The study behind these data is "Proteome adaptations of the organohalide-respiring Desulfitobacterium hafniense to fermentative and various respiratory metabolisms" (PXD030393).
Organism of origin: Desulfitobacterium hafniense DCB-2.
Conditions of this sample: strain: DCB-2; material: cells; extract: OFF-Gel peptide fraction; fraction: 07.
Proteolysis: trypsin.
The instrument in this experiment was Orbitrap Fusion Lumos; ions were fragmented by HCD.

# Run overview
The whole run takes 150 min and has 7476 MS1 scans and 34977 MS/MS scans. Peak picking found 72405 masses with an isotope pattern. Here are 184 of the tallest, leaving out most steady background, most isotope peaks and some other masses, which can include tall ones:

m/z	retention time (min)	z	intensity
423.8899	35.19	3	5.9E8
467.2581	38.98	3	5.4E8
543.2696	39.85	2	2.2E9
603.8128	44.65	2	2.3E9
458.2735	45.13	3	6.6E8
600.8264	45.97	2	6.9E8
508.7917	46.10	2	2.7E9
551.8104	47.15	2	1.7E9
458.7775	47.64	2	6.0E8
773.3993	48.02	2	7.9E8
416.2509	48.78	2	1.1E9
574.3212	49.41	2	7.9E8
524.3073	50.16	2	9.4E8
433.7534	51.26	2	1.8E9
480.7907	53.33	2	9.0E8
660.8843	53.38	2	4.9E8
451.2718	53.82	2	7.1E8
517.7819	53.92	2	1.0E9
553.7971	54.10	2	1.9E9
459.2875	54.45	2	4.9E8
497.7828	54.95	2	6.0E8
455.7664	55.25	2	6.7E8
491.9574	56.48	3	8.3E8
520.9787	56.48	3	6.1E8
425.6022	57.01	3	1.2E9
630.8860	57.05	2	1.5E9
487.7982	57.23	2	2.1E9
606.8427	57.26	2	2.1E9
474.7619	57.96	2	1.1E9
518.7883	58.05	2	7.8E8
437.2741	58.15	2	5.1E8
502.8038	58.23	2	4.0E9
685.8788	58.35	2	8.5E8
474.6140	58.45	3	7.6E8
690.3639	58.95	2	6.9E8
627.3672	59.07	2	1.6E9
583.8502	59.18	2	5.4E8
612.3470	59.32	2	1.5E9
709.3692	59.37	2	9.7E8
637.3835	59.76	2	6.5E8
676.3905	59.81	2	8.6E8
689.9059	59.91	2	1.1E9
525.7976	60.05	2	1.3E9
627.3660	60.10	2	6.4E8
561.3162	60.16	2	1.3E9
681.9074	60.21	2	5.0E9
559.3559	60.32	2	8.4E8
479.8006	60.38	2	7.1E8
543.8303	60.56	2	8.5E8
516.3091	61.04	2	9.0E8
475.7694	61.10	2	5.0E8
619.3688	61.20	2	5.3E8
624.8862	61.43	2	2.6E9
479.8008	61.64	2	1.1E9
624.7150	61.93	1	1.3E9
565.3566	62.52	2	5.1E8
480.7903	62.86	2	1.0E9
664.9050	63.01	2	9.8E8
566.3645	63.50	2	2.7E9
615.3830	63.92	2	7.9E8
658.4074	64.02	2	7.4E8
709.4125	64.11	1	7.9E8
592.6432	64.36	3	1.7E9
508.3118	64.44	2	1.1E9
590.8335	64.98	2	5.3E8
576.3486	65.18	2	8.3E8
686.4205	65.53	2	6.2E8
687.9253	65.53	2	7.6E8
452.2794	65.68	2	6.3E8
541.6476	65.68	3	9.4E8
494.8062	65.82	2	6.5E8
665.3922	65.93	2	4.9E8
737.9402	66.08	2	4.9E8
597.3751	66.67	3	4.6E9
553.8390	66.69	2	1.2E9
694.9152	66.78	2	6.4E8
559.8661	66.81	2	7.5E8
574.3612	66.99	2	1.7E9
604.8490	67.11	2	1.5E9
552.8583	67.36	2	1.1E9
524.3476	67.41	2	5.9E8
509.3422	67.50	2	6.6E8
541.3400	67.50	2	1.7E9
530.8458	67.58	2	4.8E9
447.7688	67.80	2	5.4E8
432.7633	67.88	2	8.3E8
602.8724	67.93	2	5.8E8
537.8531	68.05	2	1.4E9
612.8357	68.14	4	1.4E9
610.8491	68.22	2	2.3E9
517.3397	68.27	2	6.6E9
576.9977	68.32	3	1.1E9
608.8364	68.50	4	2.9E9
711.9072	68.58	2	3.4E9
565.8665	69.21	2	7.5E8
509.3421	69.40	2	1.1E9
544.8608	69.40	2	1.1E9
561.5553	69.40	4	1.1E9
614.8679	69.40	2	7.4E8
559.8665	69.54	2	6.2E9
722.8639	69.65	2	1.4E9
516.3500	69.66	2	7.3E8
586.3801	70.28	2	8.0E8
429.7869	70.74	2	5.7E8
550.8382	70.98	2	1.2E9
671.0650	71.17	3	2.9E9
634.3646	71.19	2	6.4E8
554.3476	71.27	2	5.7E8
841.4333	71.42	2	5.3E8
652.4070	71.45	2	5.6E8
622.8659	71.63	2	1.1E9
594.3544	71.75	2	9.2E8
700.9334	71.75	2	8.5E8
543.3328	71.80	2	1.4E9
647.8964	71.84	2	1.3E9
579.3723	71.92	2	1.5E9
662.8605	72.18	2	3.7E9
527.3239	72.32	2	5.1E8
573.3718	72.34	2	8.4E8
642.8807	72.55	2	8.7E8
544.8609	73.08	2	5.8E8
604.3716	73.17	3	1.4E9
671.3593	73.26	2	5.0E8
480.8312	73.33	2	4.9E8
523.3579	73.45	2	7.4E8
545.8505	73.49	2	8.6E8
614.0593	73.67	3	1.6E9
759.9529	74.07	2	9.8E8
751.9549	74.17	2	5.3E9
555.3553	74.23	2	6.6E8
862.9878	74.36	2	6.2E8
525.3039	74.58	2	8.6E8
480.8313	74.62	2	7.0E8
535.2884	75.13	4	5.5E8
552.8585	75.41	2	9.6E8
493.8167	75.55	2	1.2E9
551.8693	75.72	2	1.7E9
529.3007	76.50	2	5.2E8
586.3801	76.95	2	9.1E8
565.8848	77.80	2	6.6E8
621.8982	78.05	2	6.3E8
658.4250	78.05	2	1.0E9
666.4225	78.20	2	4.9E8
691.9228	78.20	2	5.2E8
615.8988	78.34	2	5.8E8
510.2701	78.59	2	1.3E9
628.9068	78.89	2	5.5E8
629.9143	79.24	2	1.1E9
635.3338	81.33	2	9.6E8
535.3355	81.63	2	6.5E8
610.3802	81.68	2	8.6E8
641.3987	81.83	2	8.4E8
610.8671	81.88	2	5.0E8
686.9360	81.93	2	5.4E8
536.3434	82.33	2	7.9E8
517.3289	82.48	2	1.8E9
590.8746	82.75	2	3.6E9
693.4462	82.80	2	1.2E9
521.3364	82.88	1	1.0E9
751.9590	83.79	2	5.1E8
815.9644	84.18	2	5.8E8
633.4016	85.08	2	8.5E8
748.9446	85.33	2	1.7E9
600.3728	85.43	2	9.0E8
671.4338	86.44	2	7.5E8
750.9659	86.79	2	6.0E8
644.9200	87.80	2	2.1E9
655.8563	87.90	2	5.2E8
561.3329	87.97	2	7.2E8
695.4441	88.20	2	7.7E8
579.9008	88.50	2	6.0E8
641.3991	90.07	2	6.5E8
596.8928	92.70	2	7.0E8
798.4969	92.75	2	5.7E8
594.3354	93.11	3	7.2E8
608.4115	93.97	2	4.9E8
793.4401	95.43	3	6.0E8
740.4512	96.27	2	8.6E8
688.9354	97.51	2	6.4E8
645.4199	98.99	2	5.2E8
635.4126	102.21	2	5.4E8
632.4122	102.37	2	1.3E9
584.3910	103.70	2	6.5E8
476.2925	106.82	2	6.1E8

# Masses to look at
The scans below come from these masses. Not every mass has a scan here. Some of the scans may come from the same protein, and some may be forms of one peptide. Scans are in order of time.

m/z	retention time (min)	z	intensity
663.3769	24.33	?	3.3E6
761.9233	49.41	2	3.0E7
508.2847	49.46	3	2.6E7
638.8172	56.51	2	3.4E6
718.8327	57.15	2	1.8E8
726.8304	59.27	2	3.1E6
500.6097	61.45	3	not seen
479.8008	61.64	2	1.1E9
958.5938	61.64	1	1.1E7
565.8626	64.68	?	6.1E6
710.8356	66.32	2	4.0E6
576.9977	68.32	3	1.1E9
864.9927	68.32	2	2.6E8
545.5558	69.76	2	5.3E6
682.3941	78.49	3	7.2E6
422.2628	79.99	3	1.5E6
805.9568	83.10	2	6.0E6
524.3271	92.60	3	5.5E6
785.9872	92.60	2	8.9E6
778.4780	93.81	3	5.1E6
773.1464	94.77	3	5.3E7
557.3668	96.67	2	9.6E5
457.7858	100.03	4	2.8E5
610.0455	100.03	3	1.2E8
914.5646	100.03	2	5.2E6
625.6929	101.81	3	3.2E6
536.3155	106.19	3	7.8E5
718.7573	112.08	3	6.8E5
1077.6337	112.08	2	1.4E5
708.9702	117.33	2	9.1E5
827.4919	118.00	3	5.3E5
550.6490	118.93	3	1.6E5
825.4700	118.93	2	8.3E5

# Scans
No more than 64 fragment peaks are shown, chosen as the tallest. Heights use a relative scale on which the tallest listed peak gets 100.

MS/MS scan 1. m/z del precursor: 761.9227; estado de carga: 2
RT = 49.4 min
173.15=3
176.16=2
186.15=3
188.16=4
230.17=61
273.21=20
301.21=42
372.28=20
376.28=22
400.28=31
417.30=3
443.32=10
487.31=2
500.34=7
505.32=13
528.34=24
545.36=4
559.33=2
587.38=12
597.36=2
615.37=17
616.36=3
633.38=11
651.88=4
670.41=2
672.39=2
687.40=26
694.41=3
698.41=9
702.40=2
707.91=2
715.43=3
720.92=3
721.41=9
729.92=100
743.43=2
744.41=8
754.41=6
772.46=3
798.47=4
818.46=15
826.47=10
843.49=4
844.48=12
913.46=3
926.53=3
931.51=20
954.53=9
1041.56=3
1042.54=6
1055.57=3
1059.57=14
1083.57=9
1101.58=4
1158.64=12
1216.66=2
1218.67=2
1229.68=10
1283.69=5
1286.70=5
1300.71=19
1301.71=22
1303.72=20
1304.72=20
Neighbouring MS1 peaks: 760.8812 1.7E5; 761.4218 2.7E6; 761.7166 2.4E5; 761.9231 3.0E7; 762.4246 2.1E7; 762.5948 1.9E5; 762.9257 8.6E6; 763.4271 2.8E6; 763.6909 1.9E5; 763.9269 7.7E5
Fragment matches: y1 +K[+229.1629] = 376.28, y2 +E = 505.32, y3 +Q = 633.38, b1 +[+229.1629]-A = 301.21, b2 +V = 400.28, b3 +Q = 528.34, b4 +S = 615.37, y2-H2O = 487.31, y3-NH3 = 616.36, y4-H2O = 743.43, y4-NH3 = 744.41, y5-CH4SO = 844.48, y6-CH4SO = 931.51, y7-CH4SO = 1059.57, y8-CH4SO = 1158.64, b4-H2O = 597.36, b5-CH4SO = 698.41, b6-CH4SO = 826.47, b7-CH4SO = 954.53, b8-CH4SO = 1083.57, a1 = 273.21, a2 = 372.28, a3 = 500.34, a4 = 587.38, prec-CH4SO^2 = 729.92, whole tag = 230.17
Matches: {"[+229.1629]-AVQSM[+15.9949]QQEK[+229.1629]": "99%"}
From: Methyl-accepting chemotaxis sensory transducer with Cache sensor (Dhaf_3311, B8G2H9)

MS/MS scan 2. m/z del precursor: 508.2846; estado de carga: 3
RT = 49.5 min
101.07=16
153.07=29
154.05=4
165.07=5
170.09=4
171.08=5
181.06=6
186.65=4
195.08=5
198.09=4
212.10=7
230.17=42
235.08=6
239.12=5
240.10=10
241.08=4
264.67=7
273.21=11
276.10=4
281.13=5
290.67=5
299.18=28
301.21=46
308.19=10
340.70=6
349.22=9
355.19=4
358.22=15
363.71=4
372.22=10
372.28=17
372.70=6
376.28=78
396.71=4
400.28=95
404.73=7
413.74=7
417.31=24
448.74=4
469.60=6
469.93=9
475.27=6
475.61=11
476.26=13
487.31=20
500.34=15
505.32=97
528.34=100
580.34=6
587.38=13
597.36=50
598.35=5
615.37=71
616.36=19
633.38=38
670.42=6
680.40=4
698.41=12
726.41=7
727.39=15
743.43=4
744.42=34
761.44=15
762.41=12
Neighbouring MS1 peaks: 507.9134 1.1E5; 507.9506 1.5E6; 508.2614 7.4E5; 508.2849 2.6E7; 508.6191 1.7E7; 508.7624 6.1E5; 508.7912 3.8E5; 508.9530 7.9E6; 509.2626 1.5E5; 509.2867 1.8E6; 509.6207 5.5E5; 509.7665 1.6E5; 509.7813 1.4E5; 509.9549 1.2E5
The same neutral mass as scan 1, at another charge and at about the same time. The peaks in common include that scan's b1, b2, b3, b4, y1, y2 and y3.
Fragment matches: y1 +K[+229.1629] = 376.28, y2 +E = 505.32, y3 +Q = 633.38, y4 +Q = 761.44, b1 +[+229.1629]-A = 301.21, b2 +V = 400.28, b3 +Q = 528.34, b4 +S = 615.37, b5 +M[+15.9949] = 762.41, y2-H2O = 487.31, y3-NH3 = 616.36, y3-H2O^2 = 308.19, y4-H2O = 743.43, y4-NH3 = 744.42, y4-H2O^2 = 372.22, b4-H2O = 597.36, b4-NH3 = 598.35, b5-CH4SO = 698.41, a1 = 273.21, a2 = 372.28, a3 = 500.34, a4 = 587.38, SM[+15.9949] internal = 235.08, M[+15.9949]Q internal = 276.10, imm(Q) = 101.07, whole tag = 230.17
Matches: {"[+229.1629]-AVQSM[+15.9949]QQEK[+229.1629]": "99%"}
From: Methyl-accepting chemotaxis sensory transducer with Cache sensor (Dhaf_3311, B8G2H9)

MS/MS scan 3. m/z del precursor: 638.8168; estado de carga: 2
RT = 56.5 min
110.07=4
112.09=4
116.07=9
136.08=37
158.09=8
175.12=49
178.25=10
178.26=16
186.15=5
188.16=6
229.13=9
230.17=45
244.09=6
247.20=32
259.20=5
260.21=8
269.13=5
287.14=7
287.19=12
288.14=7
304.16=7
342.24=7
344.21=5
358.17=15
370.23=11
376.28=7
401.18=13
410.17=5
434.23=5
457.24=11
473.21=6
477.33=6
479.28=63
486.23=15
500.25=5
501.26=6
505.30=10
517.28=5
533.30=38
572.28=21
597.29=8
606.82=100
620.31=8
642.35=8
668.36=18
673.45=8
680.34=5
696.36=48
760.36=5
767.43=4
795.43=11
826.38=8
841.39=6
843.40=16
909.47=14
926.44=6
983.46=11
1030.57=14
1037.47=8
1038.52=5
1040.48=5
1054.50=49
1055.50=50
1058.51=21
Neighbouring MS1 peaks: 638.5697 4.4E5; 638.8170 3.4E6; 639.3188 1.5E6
Fragment matches: y1 +R = 175.12, y2 +E = 304.16, y4 +VN = 517.28, y5 +Y = 680.34, y6 +Y = 843.40, b1 +[+229.1629]-G = 287.19, b2 +M[+15.9949] = 434.23, b3 +Y = 597.29, b4 +Y = 760.36, y1-NH3 = 158.09, y2-NH3 = 287.14, y3-NH3 = 401.18, y4-NH3 = 500.25, y6-NH3 = 826.38, y7-CH4SO = 926.44, b2-CH4SO = 370.23, b3-CH4SO = 533.30, b4-CH4SO = 696.36, b5-CH4SO = 795.43, b6-CH4SO = 909.47, a1 = 259.20, prec-CH4SO^2 = 606.82, imm(R-NH3) = 112.09, imm(Y) = 136.08, whole tag = 230.17
Matches: {"[+229.1629]-GM[+15.9949]YYVNER": "99%"}
From: Small ribosomal subunit protein uS2 (rpsB, B8FRG5)

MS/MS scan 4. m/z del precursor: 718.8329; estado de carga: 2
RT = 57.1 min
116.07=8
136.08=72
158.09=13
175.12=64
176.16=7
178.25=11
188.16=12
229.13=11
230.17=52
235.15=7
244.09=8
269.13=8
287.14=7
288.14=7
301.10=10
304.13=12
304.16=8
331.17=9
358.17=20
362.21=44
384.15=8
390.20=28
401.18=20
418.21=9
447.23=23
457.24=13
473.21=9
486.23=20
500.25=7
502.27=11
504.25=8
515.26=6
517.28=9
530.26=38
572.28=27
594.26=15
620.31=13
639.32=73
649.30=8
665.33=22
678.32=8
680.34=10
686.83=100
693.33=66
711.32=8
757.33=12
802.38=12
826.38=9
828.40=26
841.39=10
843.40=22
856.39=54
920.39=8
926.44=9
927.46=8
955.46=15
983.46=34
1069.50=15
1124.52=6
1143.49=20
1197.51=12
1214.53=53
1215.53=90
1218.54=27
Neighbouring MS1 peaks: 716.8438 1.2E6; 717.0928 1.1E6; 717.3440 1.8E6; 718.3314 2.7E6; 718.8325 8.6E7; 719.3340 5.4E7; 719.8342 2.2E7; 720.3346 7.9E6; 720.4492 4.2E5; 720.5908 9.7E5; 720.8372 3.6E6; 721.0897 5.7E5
Against scan 3, this peptide measures about 160.03 Da heavier. Shared peaks include scan 3's y1, y2, y4, y5 and y6. Moved by the same mass: scan 3's b1 to 447.23 (b2 here), b2 to 594.26 (b3 here), b3 to 757.33 (b4 here), b4 to 920.39 (b5 here).
Fragment matches: y1 +R = 175.12, y2 +E = 304.16, y3 +N = 418.21, y4 +V = 517.28, y5 +Y = 680.34, y6 +Y = 843.40, b1 +[+229.1629]-C[+57.0215] = 390.20, b2 +G = 447.23, b3 +M[+15.9949] = 594.26, b4 +Y = 757.33, b5 +Y = 920.39, y1-NH3 = 158.09, y2-NH3 = 287.14, y3-NH3 = 401.18, y4-NH3 = 500.25, y6-NH3 = 826.38, y7-CH4SO = 926.44, y8-CH4SO = 983.46, b3-CH4SO = 530.26, b4-CH4SO = 693.33, b5-CH4SO = 856.39, b6-CH4SO = 955.46, b7-CH4SO = 1069.50, a1 = 362.21, prec-CH4SO^2 = 686.83, imm(Y) = 136.08, whole tag = 230.17
Matches: {"[+229.1629]-C[+57.0215]GM[+15.9949]YYVNER": "99%"}
From: Small ribosomal subunit protein uS2 (rpsB, B8FRG5)

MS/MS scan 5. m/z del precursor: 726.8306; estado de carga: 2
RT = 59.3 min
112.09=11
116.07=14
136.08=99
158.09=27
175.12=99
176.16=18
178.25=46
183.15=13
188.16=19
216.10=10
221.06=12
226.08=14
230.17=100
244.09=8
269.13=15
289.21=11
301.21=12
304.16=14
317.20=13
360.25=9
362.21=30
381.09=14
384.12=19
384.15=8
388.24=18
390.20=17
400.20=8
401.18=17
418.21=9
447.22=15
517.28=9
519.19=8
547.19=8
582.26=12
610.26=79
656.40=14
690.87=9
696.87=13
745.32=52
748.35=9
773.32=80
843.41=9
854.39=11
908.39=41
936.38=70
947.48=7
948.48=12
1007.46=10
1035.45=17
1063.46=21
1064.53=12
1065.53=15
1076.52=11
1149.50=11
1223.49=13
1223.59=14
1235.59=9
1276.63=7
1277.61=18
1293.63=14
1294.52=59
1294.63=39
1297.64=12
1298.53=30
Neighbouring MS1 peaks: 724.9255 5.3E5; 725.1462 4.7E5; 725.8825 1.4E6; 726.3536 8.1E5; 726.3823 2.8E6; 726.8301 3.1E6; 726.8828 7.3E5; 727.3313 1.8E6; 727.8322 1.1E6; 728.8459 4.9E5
Relative to scan 4, the neutral mass is about 16.00 Da heavier. The peaks in common include scan 4's b1, b2, y1, y2, y3, y4 and y6. Shifted by that mass: that scan's b3 to 610.26, b4 to 773.32, b5 to 936.38.
Fragment matches: y1 +R = 175.12, y2 +E = 304.16, y3 +N = 418.21, y4 +V = 517.28, y6 +YY = 843.41, y8 +GM[+31.9898] = 1063.46, b1 +[+229.1629]-C[+57.0215] = 390.20, b2 +G = 447.22, b3 +M[+31.9898] = 610.26, b4 +Y = 773.32, b5 +Y = 936.38, b6 +V = 1035.45, b7 +N = 1149.50, y1-NH3 = 158.09, y3-H2O = 400.20, y3-NH3 = 401.18, a1 = 362.21, a3 = 582.26, a4 = 745.32, a5 = 908.39, a6 = 1007.46, NE-CO internal = 216.10, GM[+31.9898] internal = 221.06, NE-H2O internal = 226.08, NE internal = 244.09, GM[+31.9898]Y internal = 384.12, GM[+31.9898]YY internal = 547.19, imm(R-NH3) = 112.09, imm(Y) = 136.08, whole tag = 230.17
Matches: {"[+229.1629]-C[+57.0215]GM[+31.9898]YYVNER": "90%"}
From: Small ribosomal subunit protein uS2 (rpsB, B8FRG5)

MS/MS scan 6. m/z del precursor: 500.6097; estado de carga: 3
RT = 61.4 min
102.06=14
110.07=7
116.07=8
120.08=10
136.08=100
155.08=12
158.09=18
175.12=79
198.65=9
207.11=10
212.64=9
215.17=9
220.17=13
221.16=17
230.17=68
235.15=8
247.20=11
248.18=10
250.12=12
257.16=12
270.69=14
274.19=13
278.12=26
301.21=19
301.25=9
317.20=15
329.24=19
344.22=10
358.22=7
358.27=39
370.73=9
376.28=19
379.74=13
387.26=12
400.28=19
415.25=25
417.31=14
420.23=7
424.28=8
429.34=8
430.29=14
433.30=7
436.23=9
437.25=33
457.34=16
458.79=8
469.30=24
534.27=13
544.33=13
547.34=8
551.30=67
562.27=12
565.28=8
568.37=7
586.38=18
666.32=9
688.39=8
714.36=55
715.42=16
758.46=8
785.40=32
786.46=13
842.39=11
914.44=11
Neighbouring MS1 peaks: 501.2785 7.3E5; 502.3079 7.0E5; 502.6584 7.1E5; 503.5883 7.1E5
Fragment matches: y1 +R = 175.12, y2 +V = 274.19, y3 +Y = 437.25, y4 +N = 551.30, y5 +Y = 714.36, y6 +A = 785.40, y7 +E = 914.44, b1 +[+229.1629]-K = 358.27, b2 +V = 457.34, b3 +E = 586.38, b4 +E = 715.42, b4^2 = 358.22, b5 +A = 786.46, y1-NH3 = 158.09, y2-NH3 = 257.16, y3-NH3 = 420.23, y4-NH3 = 534.27, b2-H2O^2 = 220.17, b3-H2O = 568.37, a2 = 429.34, a5 = 758.46, YN-CO internal = 250.12, YN internal = 278.12, imm(E) = 102.06, imm(Y) = 136.08, whole tag = 230.17
Matches: {"[+229.1629]-KVEEAYNYVR": "60%", "K[+229.1629]VEEAYNYVR": "40%"}
The doubt is over which residue is modified.
From: Small ribosomal subunit protein uS2 (rpsB, B8FRG5)

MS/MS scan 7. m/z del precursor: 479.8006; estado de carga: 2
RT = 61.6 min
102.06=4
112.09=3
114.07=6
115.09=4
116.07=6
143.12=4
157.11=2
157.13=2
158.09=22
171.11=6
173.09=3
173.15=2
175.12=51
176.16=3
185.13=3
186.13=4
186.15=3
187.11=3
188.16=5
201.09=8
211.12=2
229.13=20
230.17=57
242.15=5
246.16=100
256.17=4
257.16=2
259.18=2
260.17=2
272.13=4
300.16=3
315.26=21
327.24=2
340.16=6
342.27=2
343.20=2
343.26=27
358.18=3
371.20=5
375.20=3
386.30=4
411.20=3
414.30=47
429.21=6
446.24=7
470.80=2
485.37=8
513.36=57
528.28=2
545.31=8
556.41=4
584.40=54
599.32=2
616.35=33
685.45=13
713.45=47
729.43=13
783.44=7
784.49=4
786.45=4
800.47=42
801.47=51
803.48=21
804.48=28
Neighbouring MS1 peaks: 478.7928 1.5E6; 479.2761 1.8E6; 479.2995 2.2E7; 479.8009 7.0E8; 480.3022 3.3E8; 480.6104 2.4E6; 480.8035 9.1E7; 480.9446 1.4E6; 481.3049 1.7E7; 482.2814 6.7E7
Fragment matches: y1 +R = 175.12, y2 +A = 246.16, y3 +E = 375.20, y4 +A = 446.24, y5 +V = 545.31, y6 +A = 616.35, b1 +[+229.1629]-I = 343.26, b2 +A = 414.30, b3 +V = 513.36, b4 +A = 584.40, b5 +E = 713.45, b6 +A = 784.49, y1-H2O = 157.11, y1-NH3 = 158.09, y2-NH3 = 229.13, y3-NH3 = 358.18, y4-NH3 = 429.21, y5-NH3 = 528.28, y6-NH3 = 599.32, a1 = 315.26, a2 = 386.30, a3 = 485.37, a4 = 556.41, a5 = 685.45, prec-H2O^2 = 470.80, AV-CO internal = 143.12, AV internal = 171.11, AE-CO internal = 173.09, AE internal = 201.09, AVA internal = 242.15, AEA internal = 272.13, VAE internal = 300.16, AVAE internal = 371.20, imm(E) = 102.06, imm(R-NH3) = 112.09, whole tag = 230.17
Matches: {"[+229.1629]-IAVAEAR": "99%"}
From: Small ribosomal subunit protein uS2 (rpsB, B8FRG5)

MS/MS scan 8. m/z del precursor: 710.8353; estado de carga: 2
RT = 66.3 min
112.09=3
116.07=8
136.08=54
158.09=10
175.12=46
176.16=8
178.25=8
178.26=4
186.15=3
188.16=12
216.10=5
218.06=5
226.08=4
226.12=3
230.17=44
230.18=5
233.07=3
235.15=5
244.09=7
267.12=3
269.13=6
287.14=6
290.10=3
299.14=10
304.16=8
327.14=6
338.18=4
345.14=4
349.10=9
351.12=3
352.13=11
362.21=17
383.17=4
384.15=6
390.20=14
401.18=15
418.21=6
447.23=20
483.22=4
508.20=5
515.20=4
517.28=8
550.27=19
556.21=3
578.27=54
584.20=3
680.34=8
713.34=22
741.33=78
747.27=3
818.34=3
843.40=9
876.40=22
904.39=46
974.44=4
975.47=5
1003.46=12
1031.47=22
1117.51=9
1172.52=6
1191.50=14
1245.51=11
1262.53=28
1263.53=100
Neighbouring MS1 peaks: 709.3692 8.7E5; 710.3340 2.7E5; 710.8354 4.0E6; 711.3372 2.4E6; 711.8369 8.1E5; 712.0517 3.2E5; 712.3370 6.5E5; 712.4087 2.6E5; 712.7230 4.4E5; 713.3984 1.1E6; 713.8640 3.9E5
Against scan 4, the neutral mass is about 16.00 Da lighter. Recurring here: that scan's b1, b2, y1, y2, y3, y4, y5 and y6. Moved by the same mass: scan 4's b3 to 578.27, b4 to 741.33, b5 to 904.39.
Fragment matches: y1 +R = 175.12, y2 +E = 304.16, y3 +N = 418.21, y4 +V = 517.28, y5 +Y = 680.34, y6 +Y = 843.40, y7 +M = 974.44, y8 +G = 1031.47, b1 +[+229.1629]-C[+57.0215] = 390.20, b2 +G = 447.23, b3 +M = 578.27, b4 +Y = 741.33, b5 +Y = 904.39, b6 +V = 1003.46, b7 +N = 1117.51, y1-NH3 = 158.09, y2-NH3 = 287.14, y3-NH3 = 401.18, a1 = 362.21, a3 = 550.27, a4 = 713.34, a5 = 876.40, a6 = 975.47, NE-CO internal = 216.10, NE-H2O internal = 226.08, NE internal = 244.09, YY-CO internal = 299.14, YY internal = 327.14, GMY internal = 352.13, GMYY internal = 515.20, imm(R-NH3) = 112.09, imm(Y) = 136.08, whole tag = 230.17
Matches: {"[+229.1629]-C[+57.0215]GMYYVNER": "99%"}
From: Small ribosomal subunit protein uS2 (rpsB, B8FRG5)

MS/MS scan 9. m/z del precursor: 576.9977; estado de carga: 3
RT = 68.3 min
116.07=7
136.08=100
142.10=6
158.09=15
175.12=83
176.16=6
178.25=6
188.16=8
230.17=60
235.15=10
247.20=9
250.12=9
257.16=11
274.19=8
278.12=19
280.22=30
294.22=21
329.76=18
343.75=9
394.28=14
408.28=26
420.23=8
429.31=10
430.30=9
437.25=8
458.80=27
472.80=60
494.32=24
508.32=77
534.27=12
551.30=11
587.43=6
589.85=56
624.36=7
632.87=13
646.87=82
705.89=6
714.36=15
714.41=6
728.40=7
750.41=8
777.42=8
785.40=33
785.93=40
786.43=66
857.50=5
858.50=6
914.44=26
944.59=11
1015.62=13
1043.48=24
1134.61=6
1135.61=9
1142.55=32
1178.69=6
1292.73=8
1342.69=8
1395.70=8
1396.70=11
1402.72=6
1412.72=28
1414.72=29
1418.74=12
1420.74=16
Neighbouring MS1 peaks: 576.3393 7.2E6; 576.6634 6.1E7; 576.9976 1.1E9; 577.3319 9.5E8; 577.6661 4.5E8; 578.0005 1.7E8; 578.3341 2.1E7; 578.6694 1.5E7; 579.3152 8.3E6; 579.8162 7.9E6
Fragment matches: y1 +R = 175.12, y2 +V = 274.19, y3 +Y = 437.25, y4 +N = 551.30, y5 +Y = 714.36, y6 +A = 785.40, y7 +E = 914.44, y8 +E = 1043.48, y9 +V = 1142.55, b1 +[+229.1629]-K[+229.1629] = 587.43, b1^2 = 294.22, b2^2 +V = 343.75, b3^2 +E = 408.28, b4 +E = 944.59, b4^2 = 472.80, b5 +A = 1015.62, b5^2 = 508.32, b6 +Y = 1178.69, b6^2 = 589.85, b7 +N = 1292.73, b7^2 = 646.87, b8^2 +Y = 728.40, y1-NH3 = 158.09, y2-NH3 = 257.16, y3-NH3 = 420.23, y4-NH3 = 534.27, YN-CO internal = 250.12, YN internal = 278.12, imm(Y) = 136.08, whole tag = 230.17
Matches: {"[+229.1629]-K[+229.1629]VEEAYNYVR": "99%"}
From: Small ribosomal subunit protein uS2 (rpsB, B8FRG5)

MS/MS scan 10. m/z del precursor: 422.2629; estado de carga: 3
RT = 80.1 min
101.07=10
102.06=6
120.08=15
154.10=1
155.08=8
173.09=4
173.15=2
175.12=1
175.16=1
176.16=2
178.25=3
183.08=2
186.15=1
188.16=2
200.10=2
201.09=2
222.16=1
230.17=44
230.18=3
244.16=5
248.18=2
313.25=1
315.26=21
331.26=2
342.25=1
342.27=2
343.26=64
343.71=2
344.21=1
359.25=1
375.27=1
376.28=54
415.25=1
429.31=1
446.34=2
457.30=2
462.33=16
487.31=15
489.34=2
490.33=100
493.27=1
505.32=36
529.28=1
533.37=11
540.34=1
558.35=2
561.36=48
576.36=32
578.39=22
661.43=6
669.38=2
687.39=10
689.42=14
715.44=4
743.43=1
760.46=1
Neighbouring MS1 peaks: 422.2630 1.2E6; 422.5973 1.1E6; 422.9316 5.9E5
Fragment matches: y1 +K[+229.1629] = 376.28, y2 +E = 505.32, y3 +A = 576.36, b1 +[+229.1629]-L = 343.26, b2 +F = 490.33, b3 +A = 561.36, b4 +Q = 689.42, b5 +A = 760.46, y1-NH3 = 359.25, y2-H2O = 487.31, y2-H2O^2 = 244.16, y3-H2O = 558.35, y4-NH3 = 687.39, y4-H2O^2 = 343.71, b5-NH3 = 743.43, a1 = 315.26, a2 = 462.33, a3 = 533.37, a4 = 661.43, AE-CO internal = 173.09, AE-H2O internal = 183.08, AQ internal = 200.10, AE internal = 201.09, imm(Q) = 101.07, imm(E) = 102.06, imm(F) = 120.08, whole tag = 230.17
Matches: {"[+229.1629]-LFAQAEK[+229.1629]": "98%"}
From: Formiminotransferase-cyclodeaminase (Dhaf_3495, B8FQ52)

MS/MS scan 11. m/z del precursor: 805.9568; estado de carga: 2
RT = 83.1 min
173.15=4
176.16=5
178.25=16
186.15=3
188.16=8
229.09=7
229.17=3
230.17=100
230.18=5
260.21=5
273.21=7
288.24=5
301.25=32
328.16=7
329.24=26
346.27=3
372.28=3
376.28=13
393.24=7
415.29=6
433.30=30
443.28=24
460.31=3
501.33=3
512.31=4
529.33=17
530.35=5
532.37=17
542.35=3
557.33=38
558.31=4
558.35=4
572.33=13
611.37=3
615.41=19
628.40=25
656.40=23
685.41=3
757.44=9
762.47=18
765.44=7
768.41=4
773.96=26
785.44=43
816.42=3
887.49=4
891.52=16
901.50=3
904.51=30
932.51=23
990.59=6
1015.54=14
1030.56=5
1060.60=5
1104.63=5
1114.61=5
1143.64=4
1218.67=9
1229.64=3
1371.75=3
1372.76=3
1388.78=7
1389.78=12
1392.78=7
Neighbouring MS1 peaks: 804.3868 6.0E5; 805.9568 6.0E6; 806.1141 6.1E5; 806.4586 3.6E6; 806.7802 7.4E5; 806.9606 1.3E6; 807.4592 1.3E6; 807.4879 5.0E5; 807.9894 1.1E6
Fragment matches: y1 +K[+229.1629] = 376.28, y2 +G = 433.30, y3 +V = 532.37, b1 +[+229.1629]-V = 329.24, b2 +N = 443.28, b3 +N = 557.33, b4 +V = 656.40, b5 +E = 785.44, b6 +F = 932.51, y4-CH4SO = 615.41, y5-CH4SO = 762.47, y6-CH4SO = 891.52, y7-CH4SO = 990.59, y8-CH4SO = 1104.63, y9-CH4SO = 1218.67, b5-NH3 = 768.41, b7-CH4SO = 1015.54, b8-CH4SO = 1114.61, a1 = 301.25, a2 = 415.29, a3 = 529.33, a4 = 628.40, a5 = 757.44, a6 = 904.51, prec-CH4SO^2 = 773.96, NNV internal = 328.16, whole tag = 230.17
Matches: {"[+229.1629]-VNNVEFM[+15.9949]VGK[+229.1629]": "99%"}
From: RNA methyltransferase, TrmA family (Dhaf_1583, B8FPA8)

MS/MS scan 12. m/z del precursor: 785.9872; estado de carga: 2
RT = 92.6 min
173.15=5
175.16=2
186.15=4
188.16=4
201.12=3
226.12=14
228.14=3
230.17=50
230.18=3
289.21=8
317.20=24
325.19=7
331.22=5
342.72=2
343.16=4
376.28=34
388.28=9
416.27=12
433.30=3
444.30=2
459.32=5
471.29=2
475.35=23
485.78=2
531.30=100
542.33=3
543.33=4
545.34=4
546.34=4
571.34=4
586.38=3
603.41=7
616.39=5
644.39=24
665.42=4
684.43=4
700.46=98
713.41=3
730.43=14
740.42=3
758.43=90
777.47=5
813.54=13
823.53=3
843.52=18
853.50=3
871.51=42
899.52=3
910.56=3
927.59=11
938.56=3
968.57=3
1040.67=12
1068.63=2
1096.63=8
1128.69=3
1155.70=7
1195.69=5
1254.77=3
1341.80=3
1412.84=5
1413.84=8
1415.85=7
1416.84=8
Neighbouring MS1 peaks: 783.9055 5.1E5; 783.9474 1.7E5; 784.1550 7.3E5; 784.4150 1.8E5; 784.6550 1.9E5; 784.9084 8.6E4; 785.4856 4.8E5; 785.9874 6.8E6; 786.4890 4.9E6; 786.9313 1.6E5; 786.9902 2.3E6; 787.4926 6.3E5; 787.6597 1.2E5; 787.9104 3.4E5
Fragment matches: y1 +K[+229.1629] = 376.28, y2 +V = 475.35, y3 +Q = 603.41, y4 +P = 700.46, y5 +L = 813.54, y6 +N = 927.59, y7 +I = 1040.67, y8 +D = 1155.70, y9 +V = 1254.77, b1 +[+229.1629]-S = 317.20, b2 +V = 416.27, b3 +D = 531.30, b4 +I = 644.39, b5 +N = 758.43, b6 +L = 871.51, b7 +P = 968.57, b8 +Q = 1096.63, b9 +V = 1195.69, y3-NH3 = 586.38, y6-NH3 = 910.56, b5-H2O = 740.42, b6-H2O = 853.50, a1 = 289.21, a2 = 388.28, a4 = 616.39, a5 = 730.43, a6 = 843.52, a8 = 1068.63, prec-NH3^2 = 777.47, PQ internal = 226.12, IN internal = 228.14, NLP internal = 325.19, DIN internal = 343.16, whole tag = 230.17
Matches: {"[+229.1629]-SVDINLPQVK[+229.1629]": "99%"}
From: Formiminotransferase-cyclodeaminase (Dhaf_3495, B8FQ52)

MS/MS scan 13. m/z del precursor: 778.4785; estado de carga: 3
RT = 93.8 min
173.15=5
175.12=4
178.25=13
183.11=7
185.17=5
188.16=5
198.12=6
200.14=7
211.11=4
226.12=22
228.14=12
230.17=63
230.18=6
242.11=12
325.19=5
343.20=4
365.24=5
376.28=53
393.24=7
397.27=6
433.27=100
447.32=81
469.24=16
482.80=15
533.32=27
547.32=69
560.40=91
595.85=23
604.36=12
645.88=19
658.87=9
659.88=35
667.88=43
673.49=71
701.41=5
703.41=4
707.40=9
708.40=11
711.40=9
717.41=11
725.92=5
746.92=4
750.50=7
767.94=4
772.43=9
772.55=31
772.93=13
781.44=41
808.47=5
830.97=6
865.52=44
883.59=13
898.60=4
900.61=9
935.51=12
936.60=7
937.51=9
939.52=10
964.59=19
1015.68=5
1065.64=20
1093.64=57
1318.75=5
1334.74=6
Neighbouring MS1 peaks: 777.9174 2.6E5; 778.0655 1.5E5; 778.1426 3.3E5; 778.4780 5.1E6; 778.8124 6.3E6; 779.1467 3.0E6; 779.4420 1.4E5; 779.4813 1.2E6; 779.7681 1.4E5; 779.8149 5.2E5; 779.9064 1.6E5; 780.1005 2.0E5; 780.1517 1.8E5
Fragment matches: none
Matches: no peptide assigned

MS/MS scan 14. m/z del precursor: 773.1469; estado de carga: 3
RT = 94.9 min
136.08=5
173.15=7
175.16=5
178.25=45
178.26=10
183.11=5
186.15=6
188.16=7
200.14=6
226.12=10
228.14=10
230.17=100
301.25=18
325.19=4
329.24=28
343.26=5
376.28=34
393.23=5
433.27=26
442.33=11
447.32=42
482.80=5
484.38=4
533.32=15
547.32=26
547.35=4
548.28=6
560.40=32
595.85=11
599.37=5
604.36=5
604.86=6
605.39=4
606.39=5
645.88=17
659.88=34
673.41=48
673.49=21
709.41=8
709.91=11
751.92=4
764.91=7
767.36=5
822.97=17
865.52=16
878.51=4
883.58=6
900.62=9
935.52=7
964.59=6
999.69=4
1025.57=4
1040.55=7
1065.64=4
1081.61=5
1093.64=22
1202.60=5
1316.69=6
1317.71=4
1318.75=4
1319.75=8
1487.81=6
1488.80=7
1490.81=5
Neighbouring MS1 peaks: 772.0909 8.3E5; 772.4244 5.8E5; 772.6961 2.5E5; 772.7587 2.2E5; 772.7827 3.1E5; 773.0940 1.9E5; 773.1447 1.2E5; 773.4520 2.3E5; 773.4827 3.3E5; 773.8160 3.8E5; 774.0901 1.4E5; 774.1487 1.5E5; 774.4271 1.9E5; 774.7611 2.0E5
Fragment matches: y1 +K[+229.1629] = 376.28, y2 +A = 447.32, y3 +L = 560.40, y4 +I = 673.49, y6 +QV = 900.62, y7 +V = 999.69, b1 +[+229.1629]-Y = 393.23, b3 +K[+229.1629]D = 865.52, b3^2 = 433.27, b4 +V = 964.59, b4^2 = 482.80, b5 +E = 1093.64, b5^2 = 547.32, b6^2 +P = 595.85, b7 +Q = 1318.75, b7^2 = 659.88, b8^2 +V = 709.41, b10^2 +QV = 822.97, y6-NH3 = 883.58, a5 = 1065.64, QV-CO internal = 200.14, PQ internal = 226.12, QV internal = 228.14, PQV internal = 325.19, imm(Y) = 136.08, whole tag = 230.17, b8^2 isotope = 709.91
Matches: {"[+229.1629]-YK[+229.1629]DVEPQVQVILAK[+229.1629]": "99%"}
From: Formiminotransferase-cyclodeaminase (Dhaf_3495, B8FQ52)

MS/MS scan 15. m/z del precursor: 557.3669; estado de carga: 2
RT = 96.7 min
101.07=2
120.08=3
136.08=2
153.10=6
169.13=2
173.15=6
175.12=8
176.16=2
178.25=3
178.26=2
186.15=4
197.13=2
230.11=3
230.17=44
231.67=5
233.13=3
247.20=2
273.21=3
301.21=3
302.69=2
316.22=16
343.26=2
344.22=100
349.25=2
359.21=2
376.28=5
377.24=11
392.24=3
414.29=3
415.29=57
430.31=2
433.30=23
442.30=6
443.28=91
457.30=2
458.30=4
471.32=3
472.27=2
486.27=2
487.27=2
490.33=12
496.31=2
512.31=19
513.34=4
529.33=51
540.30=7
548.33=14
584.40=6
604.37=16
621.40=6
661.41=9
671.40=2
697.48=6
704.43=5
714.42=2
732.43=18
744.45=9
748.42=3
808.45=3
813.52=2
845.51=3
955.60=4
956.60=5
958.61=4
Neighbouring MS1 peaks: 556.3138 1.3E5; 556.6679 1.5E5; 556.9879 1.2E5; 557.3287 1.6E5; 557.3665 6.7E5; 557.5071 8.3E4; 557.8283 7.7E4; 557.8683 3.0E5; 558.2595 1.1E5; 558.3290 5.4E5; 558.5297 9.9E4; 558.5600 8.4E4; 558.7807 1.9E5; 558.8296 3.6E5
Fragment matches: y1 +R = 175.12, y7 = 813.52, b1 +[+229.1629]-A = 301.21, b2 +L = 414.29, b3 +G = 471.32, b4 +L = 584.40, b5 +L = 697.48, a1 = 273.21, whole tag = 230.17
Matches: {"[+229.1629]-ALGLLIER": "90%"}
From: DNA polymerase I (Dhaf_0971, B8FYE5)

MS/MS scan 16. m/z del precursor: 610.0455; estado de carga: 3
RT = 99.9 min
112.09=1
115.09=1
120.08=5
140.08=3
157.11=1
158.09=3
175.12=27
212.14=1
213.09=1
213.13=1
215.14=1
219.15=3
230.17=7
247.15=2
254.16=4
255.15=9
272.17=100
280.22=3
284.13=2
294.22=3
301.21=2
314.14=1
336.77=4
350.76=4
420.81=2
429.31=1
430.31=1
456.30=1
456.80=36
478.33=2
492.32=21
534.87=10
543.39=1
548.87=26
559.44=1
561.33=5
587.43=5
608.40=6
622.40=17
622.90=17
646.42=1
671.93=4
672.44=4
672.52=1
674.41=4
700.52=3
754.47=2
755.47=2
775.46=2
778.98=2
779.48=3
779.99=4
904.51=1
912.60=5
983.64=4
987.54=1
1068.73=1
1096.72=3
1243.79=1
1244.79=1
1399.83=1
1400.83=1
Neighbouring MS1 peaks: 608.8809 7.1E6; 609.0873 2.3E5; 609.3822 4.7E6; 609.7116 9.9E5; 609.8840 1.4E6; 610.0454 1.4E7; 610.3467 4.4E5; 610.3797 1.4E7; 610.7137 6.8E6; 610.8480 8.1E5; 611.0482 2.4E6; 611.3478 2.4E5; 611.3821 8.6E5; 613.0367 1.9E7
Fragment matches: y1 +R = 175.12, y2 +P = 272.17, b1 +[+229.1629]-K[+229.1629] = 587.43, b1^2 = 294.22, b2 +L = 700.52, b2^2 = 350.76, b4 +PD = 912.60, b4^2 = 456.80, b5 +A = 983.64, b5^2 = 492.32, b6 +L = 1096.72, b6^2 = 548.87, b7 +F = 1243.79, b7^2 = 622.40, b8^2 +V = 671.93, b10^2 +VD = 778.98, y1-H2O = 157.11, y1-NH3 = 158.09, y2-H2O = 254.16, y2-NH3 = 255.15, a1 = 559.44, a2 = 672.52, a6 = 1068.73, PD internal = 213.09, FV-CO internal = 219.15, FV internal = 247.15, PDA internal = 284.13, imm(R-NH3) = 112.09, imm(F) = 120.08, whole tag = 230.17, b7^2 isotope = 622.90, b8^2 isotope = 672.44, b10^2 isotope = 779.48, b10^2 2nd isotope = 779.99, b7 isotope = 1244.79
Matches: {"[+229.1629]-K[+229.1629]LPDALFVVDPR": "99%"}
From: Small ribosomal subunit protein uS2 (rpsB, B8FRG5)

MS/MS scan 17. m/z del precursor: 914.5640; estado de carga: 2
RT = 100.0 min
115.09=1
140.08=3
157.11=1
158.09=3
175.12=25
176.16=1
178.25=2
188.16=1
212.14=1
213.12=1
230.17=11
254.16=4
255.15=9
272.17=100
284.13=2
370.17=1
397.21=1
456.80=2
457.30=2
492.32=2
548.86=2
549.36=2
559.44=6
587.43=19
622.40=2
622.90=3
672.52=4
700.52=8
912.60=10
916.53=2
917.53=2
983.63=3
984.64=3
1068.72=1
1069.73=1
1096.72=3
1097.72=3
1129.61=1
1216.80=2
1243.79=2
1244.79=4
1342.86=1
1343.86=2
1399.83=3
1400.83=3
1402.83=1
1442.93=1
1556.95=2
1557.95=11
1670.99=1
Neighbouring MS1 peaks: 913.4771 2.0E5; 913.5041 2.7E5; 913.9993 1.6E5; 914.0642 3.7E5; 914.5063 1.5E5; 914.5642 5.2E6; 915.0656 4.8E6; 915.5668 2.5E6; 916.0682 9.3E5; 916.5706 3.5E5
The same neutral mass as scan 16, at another charge and at about the same time. The peaks in common include scan 16's b4, b5, b6, b6^2, b7, b7^2, y1 and y2.
Fragment matches: y1 +R = 175.12, y2 +P = 272.17, y8 = 916.53, b1 +[+229.1629]-K[+229.1629] = 587.43, b2 +L = 700.52, b4 +PD = 912.60, b5 +A = 983.63, b6 +L = 1096.72, b6^2 = 548.86, b7 +F = 1243.79, b7^2 = 622.40, b8 +V = 1342.86, b10 +VD = 1556.95, y1-H2O = 157.11, y1-NH3 = 158.09, y2-H2O = 254.16, y2-NH3 = 255.15, y3-NH3 = 370.17, a1 = 559.44, a2 = 672.52, a6 = 1068.72, PDA internal = 284.13, LPDA internal = 397.21, whole tag = 230.17, b6^2 isotope = 549.36, y8 isotope = 917.53, b5 isotope = 984.64, a6 isotope = 1069.73, b6 isotope = 1097.72
Matches: {"[+229.1629]-K[+229.1629]LPDALFVVDPR": "99%"}
From: Small ribosomal subunit protein uS2 (rpsB, B8FRG5)

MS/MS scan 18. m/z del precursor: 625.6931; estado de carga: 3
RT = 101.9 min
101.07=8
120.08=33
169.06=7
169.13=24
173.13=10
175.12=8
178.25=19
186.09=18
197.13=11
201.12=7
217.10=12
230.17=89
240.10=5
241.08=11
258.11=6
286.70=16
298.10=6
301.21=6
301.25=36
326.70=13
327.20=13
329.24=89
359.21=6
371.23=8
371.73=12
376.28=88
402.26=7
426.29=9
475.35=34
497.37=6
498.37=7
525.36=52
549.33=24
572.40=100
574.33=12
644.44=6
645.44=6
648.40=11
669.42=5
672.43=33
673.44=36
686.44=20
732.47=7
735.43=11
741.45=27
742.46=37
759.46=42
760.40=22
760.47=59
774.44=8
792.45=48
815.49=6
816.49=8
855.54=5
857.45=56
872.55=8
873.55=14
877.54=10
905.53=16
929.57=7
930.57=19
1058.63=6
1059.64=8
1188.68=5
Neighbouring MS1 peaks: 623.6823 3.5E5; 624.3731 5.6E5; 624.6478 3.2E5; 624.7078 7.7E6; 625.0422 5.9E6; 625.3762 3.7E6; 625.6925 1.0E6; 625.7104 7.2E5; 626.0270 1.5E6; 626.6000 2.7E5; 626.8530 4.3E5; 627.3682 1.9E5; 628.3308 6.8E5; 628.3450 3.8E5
Fragment matches: y1 +R = 175.12, y5 = 574.33, y7 +GE = 760.40, y8 +P = 857.45, b1 +[+229.1629]-A = 301.21, b2 +T = 402.26, b3 +F = 549.33, b4 +V = 648.40, b5 +S = 735.43, b6 +G = 792.45, b7 +L = 905.53, b6-H2O = 774.44, a7 = 877.54, imm(Q) = 101.07, imm(F) = 120.08, whole tag = 230.17
Matches: {"[+229.1629]-ATFVSGLLPGETGQIR": "99%"}
From: RNA methyltransferase, TrmA family (Dhaf_1583, B8FPA8)
Probably mixed in: [+229.1629]-VPVFSLGQENPVK[+229.1629] (3+, m/z 624.71): y1 = 376.28, b2 = 426.29, y2 = 475.35, b3 = 525.36, y3 = 572.40, b4 = 672.43, y4 = 686.44, b5 = 759.46, y5 = 815.49, b6 = 872.55, b7 = 929.57

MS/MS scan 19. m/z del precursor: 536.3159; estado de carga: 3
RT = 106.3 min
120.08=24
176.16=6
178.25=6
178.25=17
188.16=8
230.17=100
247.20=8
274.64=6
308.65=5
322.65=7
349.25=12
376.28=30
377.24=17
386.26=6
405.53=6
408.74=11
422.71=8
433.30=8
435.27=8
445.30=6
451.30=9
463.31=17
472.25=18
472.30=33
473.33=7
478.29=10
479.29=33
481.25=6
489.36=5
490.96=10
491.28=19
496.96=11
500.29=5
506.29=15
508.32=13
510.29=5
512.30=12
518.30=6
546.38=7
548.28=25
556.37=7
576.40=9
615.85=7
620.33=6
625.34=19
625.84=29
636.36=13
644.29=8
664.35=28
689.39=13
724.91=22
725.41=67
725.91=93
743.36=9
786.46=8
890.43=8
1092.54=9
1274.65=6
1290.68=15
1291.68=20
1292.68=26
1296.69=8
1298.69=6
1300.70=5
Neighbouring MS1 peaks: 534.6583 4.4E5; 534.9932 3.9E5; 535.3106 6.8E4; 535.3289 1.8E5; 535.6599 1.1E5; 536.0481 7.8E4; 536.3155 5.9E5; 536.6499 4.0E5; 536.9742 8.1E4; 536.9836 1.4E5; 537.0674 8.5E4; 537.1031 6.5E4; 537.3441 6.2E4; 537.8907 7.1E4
Fragment matches: none
Matches: no confident match

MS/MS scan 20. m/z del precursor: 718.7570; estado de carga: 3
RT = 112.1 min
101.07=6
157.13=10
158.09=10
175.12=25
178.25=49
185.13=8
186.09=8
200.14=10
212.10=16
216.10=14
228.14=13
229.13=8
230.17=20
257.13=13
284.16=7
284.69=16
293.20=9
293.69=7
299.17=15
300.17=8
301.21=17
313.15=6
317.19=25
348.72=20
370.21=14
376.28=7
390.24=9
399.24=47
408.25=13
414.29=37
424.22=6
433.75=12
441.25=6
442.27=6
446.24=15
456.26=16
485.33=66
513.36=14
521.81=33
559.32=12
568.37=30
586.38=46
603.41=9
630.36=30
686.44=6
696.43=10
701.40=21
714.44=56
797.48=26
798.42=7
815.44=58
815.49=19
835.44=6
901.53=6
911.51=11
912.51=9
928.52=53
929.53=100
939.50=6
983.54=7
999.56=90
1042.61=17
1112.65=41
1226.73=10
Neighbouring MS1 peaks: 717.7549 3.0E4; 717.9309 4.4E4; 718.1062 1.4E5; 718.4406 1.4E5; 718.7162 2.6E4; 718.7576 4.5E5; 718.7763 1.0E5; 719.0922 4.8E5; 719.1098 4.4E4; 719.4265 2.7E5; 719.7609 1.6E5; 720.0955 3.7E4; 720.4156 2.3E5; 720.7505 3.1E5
Fragment matches: y1 +R = 175.12, y3 +AA = 317.19, y4 +E = 446.24, y5 +I = 559.32, y6 +A = 630.36, y7 +A = 701.40, y8 +N = 815.44, y9 +L = 928.52, y10 +A = 999.56, y11 +L = 1112.65, b1 +[+229.1629]-A = 301.21, b2 +I = 414.29, b3 +A = 485.33, b4 +T = 586.38, b5 +Q = 714.44, b6 +T = 815.49, b7 +N = 929.53, b8 +L = 1042.61, b10 +LA = 1226.73, y1-NH3 = 158.09, y2-NH3 = 229.13, y3-NH3 = 300.17, y8-NH3 = 798.42, b4-H2O = 568.37, b5-H2O = 696.43, b6-H2O = 797.48, b7-H2O = 911.51, b7-NH3 = 912.51, a5 = 686.44, a7 = 901.53, IA-CO internal = 157.13, IA internal = 185.13, NA internal = 186.09, NL-CO internal = 200.14, TN internal = 216.10, NL internal = 228.14, NAA internal = 257.13, ALN internal = 299.17, ALNA internal = 370.21, TNLL internal = 442.27, imm(Q) = 101.07, whole tag = 230.17
Matches: {"[+229.1629]-AIATQTNLLALNAAIEAAR": "99%"}
From: Methyl-accepting chemotaxis sensory transducer with Cache sensor (Dhaf_3311, B8G2H9)

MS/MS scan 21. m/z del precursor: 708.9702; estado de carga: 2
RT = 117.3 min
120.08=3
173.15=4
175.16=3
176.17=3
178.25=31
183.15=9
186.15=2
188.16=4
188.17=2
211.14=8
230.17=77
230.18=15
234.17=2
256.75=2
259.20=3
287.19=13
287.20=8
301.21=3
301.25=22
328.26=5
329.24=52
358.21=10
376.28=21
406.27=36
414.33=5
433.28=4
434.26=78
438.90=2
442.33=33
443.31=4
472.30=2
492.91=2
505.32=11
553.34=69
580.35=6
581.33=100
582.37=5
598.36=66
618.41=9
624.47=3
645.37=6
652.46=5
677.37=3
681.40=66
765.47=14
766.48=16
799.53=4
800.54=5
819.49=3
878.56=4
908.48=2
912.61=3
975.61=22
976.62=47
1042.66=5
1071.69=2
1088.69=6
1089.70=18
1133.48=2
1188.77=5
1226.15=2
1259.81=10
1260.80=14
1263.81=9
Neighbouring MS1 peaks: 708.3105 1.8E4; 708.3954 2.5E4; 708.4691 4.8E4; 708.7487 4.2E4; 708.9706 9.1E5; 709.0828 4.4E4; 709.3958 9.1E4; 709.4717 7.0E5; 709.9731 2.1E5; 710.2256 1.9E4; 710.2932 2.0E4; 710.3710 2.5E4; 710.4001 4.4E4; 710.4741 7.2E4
Fragment matches: y1 +K[+229.1629] = 376.28, y2 +E = 505.32, y3 +L = 618.41, y4 +F = 765.47, y5 +I = 878.56, y6 +P = 975.61, y7 +L = 1088.69, b1 +[+229.1629]-V = 329.24, b2 +L = 442.33, b4 +PI = 652.46, b5 +F = 799.53, b6 +L = 912.61, a1 = 301.25, a2 = 414.33, a4 = 624.47, PIF internal = 358.21, imm(F) = 120.08, whole tag = 230.17
Matches: {"[+229.1629]-VLPIFLEK[+229.1629]": "99%"}
From: Short-chain dehydrogenase/reductase SDR (Dhaf_2647, B8FW61)

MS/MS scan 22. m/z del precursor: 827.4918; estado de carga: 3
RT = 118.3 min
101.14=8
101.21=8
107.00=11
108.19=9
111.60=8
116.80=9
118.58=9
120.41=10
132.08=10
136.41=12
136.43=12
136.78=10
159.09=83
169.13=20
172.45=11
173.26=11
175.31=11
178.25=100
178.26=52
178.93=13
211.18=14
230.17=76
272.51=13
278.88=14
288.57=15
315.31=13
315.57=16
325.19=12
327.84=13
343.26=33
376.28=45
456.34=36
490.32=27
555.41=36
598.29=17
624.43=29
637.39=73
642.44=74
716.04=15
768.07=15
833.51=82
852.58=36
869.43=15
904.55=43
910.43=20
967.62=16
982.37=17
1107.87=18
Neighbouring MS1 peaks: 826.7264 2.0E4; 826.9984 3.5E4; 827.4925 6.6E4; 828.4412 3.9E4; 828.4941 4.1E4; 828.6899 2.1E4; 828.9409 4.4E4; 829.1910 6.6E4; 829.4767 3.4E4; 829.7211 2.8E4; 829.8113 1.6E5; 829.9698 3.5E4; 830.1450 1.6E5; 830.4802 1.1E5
Fragment matches: none
Matches: unassigned

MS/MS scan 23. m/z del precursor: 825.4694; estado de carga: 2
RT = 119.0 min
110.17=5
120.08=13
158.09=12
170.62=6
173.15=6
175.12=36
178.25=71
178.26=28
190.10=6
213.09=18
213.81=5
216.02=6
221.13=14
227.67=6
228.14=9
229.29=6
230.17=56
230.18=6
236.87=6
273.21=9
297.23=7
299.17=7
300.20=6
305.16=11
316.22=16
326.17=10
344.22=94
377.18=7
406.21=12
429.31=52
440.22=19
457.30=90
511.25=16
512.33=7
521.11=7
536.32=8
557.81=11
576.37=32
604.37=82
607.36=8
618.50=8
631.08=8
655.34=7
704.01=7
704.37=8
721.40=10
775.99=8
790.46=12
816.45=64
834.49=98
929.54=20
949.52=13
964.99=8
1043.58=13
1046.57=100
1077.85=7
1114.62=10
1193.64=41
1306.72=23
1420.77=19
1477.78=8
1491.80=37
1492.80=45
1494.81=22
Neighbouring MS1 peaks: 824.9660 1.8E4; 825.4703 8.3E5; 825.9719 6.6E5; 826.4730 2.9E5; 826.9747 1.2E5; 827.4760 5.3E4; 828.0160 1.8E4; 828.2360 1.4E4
Fragment matches: y1 +R = 175.12, y4 +LTF = 536.32, y5 +A = 607.36, y6 +N = 721.40, y7 +L = 834.49, y8 +D = 949.52, y9 +P = 1046.57, y10 +F = 1193.64, y11 +L = 1306.72, b1 +[+229.1629]-N = 344.22, b2 +L = 457.30, b3 +F = 604.37, b5 +PD = 816.45, b6 +L = 929.54, b7 +N = 1043.58, b8 +A = 1114.62, y1-NH3 = 158.09, y2-NH3 = 305.16, y3-NH3 = 406.21, y6-NH3 = 704.37, a1 = 316.22, a2 = 429.31, a3 = 576.37, PD internal = 213.09, LN internal = 228.14, LNA internal = 299.17, PDL internal = 326.17, PDLN internal = 440.22, PDLNA internal = 511.25, imm(F) = 120.08, whole tag = 230.17
Matches: {"[+229.1629]-NLFPDLNALTFR": "99%"}
From: RNA methyltransferase, TrmA family (Dhaf_1583, B8FPA8)

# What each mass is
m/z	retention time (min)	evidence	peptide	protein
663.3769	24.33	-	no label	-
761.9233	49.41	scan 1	[+229.1629]-AVQSM[+15.9949]QQEK[+229.1629]	Methyl-accepting chemotaxis sensory transducer with Cache sensor (B8G2H9)
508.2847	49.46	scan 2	[+229.1629]-AVQSM[+15.9949]QQEK[+229.1629]	Methyl-accepting chemotaxis sensory transducer with Cache sensor (B8G2H9)
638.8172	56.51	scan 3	[+229.1629]-GM[+15.9949]YYVNER	rpsB
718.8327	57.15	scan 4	[+229.1629]-C[+57.0215]GM[+15.9949]YYVNER	rpsB
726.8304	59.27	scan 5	[+229.1629]-C[+57.0215]GM[+31.9898]YYVNER	rpsB
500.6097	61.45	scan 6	[+229.1629]-KVEEAYNYVR (site uncertain)	rpsB
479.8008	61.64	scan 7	[+229.1629]-IAVAEAR	rpsB
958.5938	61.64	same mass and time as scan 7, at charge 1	[+229.1629]-IAVAEAR	rpsB
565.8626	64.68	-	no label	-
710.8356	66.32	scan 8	[+229.1629]-C[+57.0215]GMYYVNER	rpsB
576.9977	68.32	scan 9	[+229.1629]-K[+229.1629]VEEAYNYVR	rpsB
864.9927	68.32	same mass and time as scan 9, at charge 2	[+229.1629]-K[+229.1629]VEEAYNYVR	rpsB
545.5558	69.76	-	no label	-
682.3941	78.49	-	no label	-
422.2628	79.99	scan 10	[+229.1629]-LFAQAEK[+229.1629]	Formiminotransferase-cyclodeaminase (B8FQ52)
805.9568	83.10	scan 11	[+229.1629]-VNNVEFM[+15.9949]VGK[+229.1629]	RNA methyltransferase, TrmA family (B8FPA8)
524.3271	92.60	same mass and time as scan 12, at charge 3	[+229.1629]-SVDINLPQVK[+229.1629]	Formiminotransferase-cyclodeaminase (B8FQ52)
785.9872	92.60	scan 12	[+229.1629]-SVDINLPQVK[+229.1629]	Formiminotransferase-cyclodeaminase (B8FQ52)
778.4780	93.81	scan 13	no label	-
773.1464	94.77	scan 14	[+229.1629]-YK[+229.1629]DVEPQVQVILAK[+229.1629]	Formiminotransferase-cyclodeaminase (B8FQ52)
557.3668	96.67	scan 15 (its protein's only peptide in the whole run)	[+229.1629]-ALGLLIER	DNA polymerase I (B8FYE5) (rests on one peptide)
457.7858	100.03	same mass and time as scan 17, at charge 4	[+229.1629]-K[+229.1629]LPDALFVVDPR	rpsB
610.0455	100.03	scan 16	[+229.1629]-K[+229.1629]LPDALFVVDPR	rpsB
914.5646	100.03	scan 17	[+229.1629]-K[+229.1629]LPDALFVVDPR	rpsB
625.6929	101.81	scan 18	[+229.1629]-ATFVSGLLPGETGQIR	RNA methyltransferase, TrmA family (B8FPA8)
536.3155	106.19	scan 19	no label	-
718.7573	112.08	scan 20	[+229.1629]-AIATQTNLLALNAAIEAAR	Methyl-accepting chemotaxis sensory transducer with Cache sensor (B8G2H9)
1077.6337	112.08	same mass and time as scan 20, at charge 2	[+229.1629]-AIATQTNLLALNAAIEAAR	Methyl-accepting chemotaxis sensory transducer with Cache sensor (B8G2H9)
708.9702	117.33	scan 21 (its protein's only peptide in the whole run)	[+229.1629]-VLPIFLEK[+229.1629]	Short-chain dehydrogenase/reductase SDR (B8FW61) (rests on one peptide)
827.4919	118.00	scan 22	no label	-
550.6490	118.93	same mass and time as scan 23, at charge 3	[+229.1629]-NLFPDLNALTFR	RNA methyltransferase, TrmA family (B8FPA8)
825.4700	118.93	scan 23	[+229.1629]-NLFPDLNALTFR	RNA methyltransferase, TrmA family (B8FPA8)

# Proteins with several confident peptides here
- Scans 1, 2 and 20: 2 peptides of Methyl-accepting chemotaxis sensory transducer with Cache sensor (Dhaf_3311, B8G2H9). These scans cover residues 515-533 and 576-584 of its 695 residues.
- Scans 3, 4, 5, 6, 7, 8, 9, 16 and 17: 5 peptides of Small ribosomal subunit protein uS2 (rpsB, B8FRG5). These scans cover residues 49-58, 87-95, 156-167 and 171-177 of its 244 residues.
- Scans 10, 12 and 14: 3 peptides of Formiminotransferase-cyclodeaminase (Dhaf_3495, B8FQ52). These scans cover residues 55-68, 168-177 and 192-198 of its 211 residues.
- Scans 11, 18 and 23: 3 peptides of RNA methyltransferase, TrmA family (Dhaf_1583, B8FPA8). These scans cover residues 43-58, 196-207 and 344-353 of its 446 residues.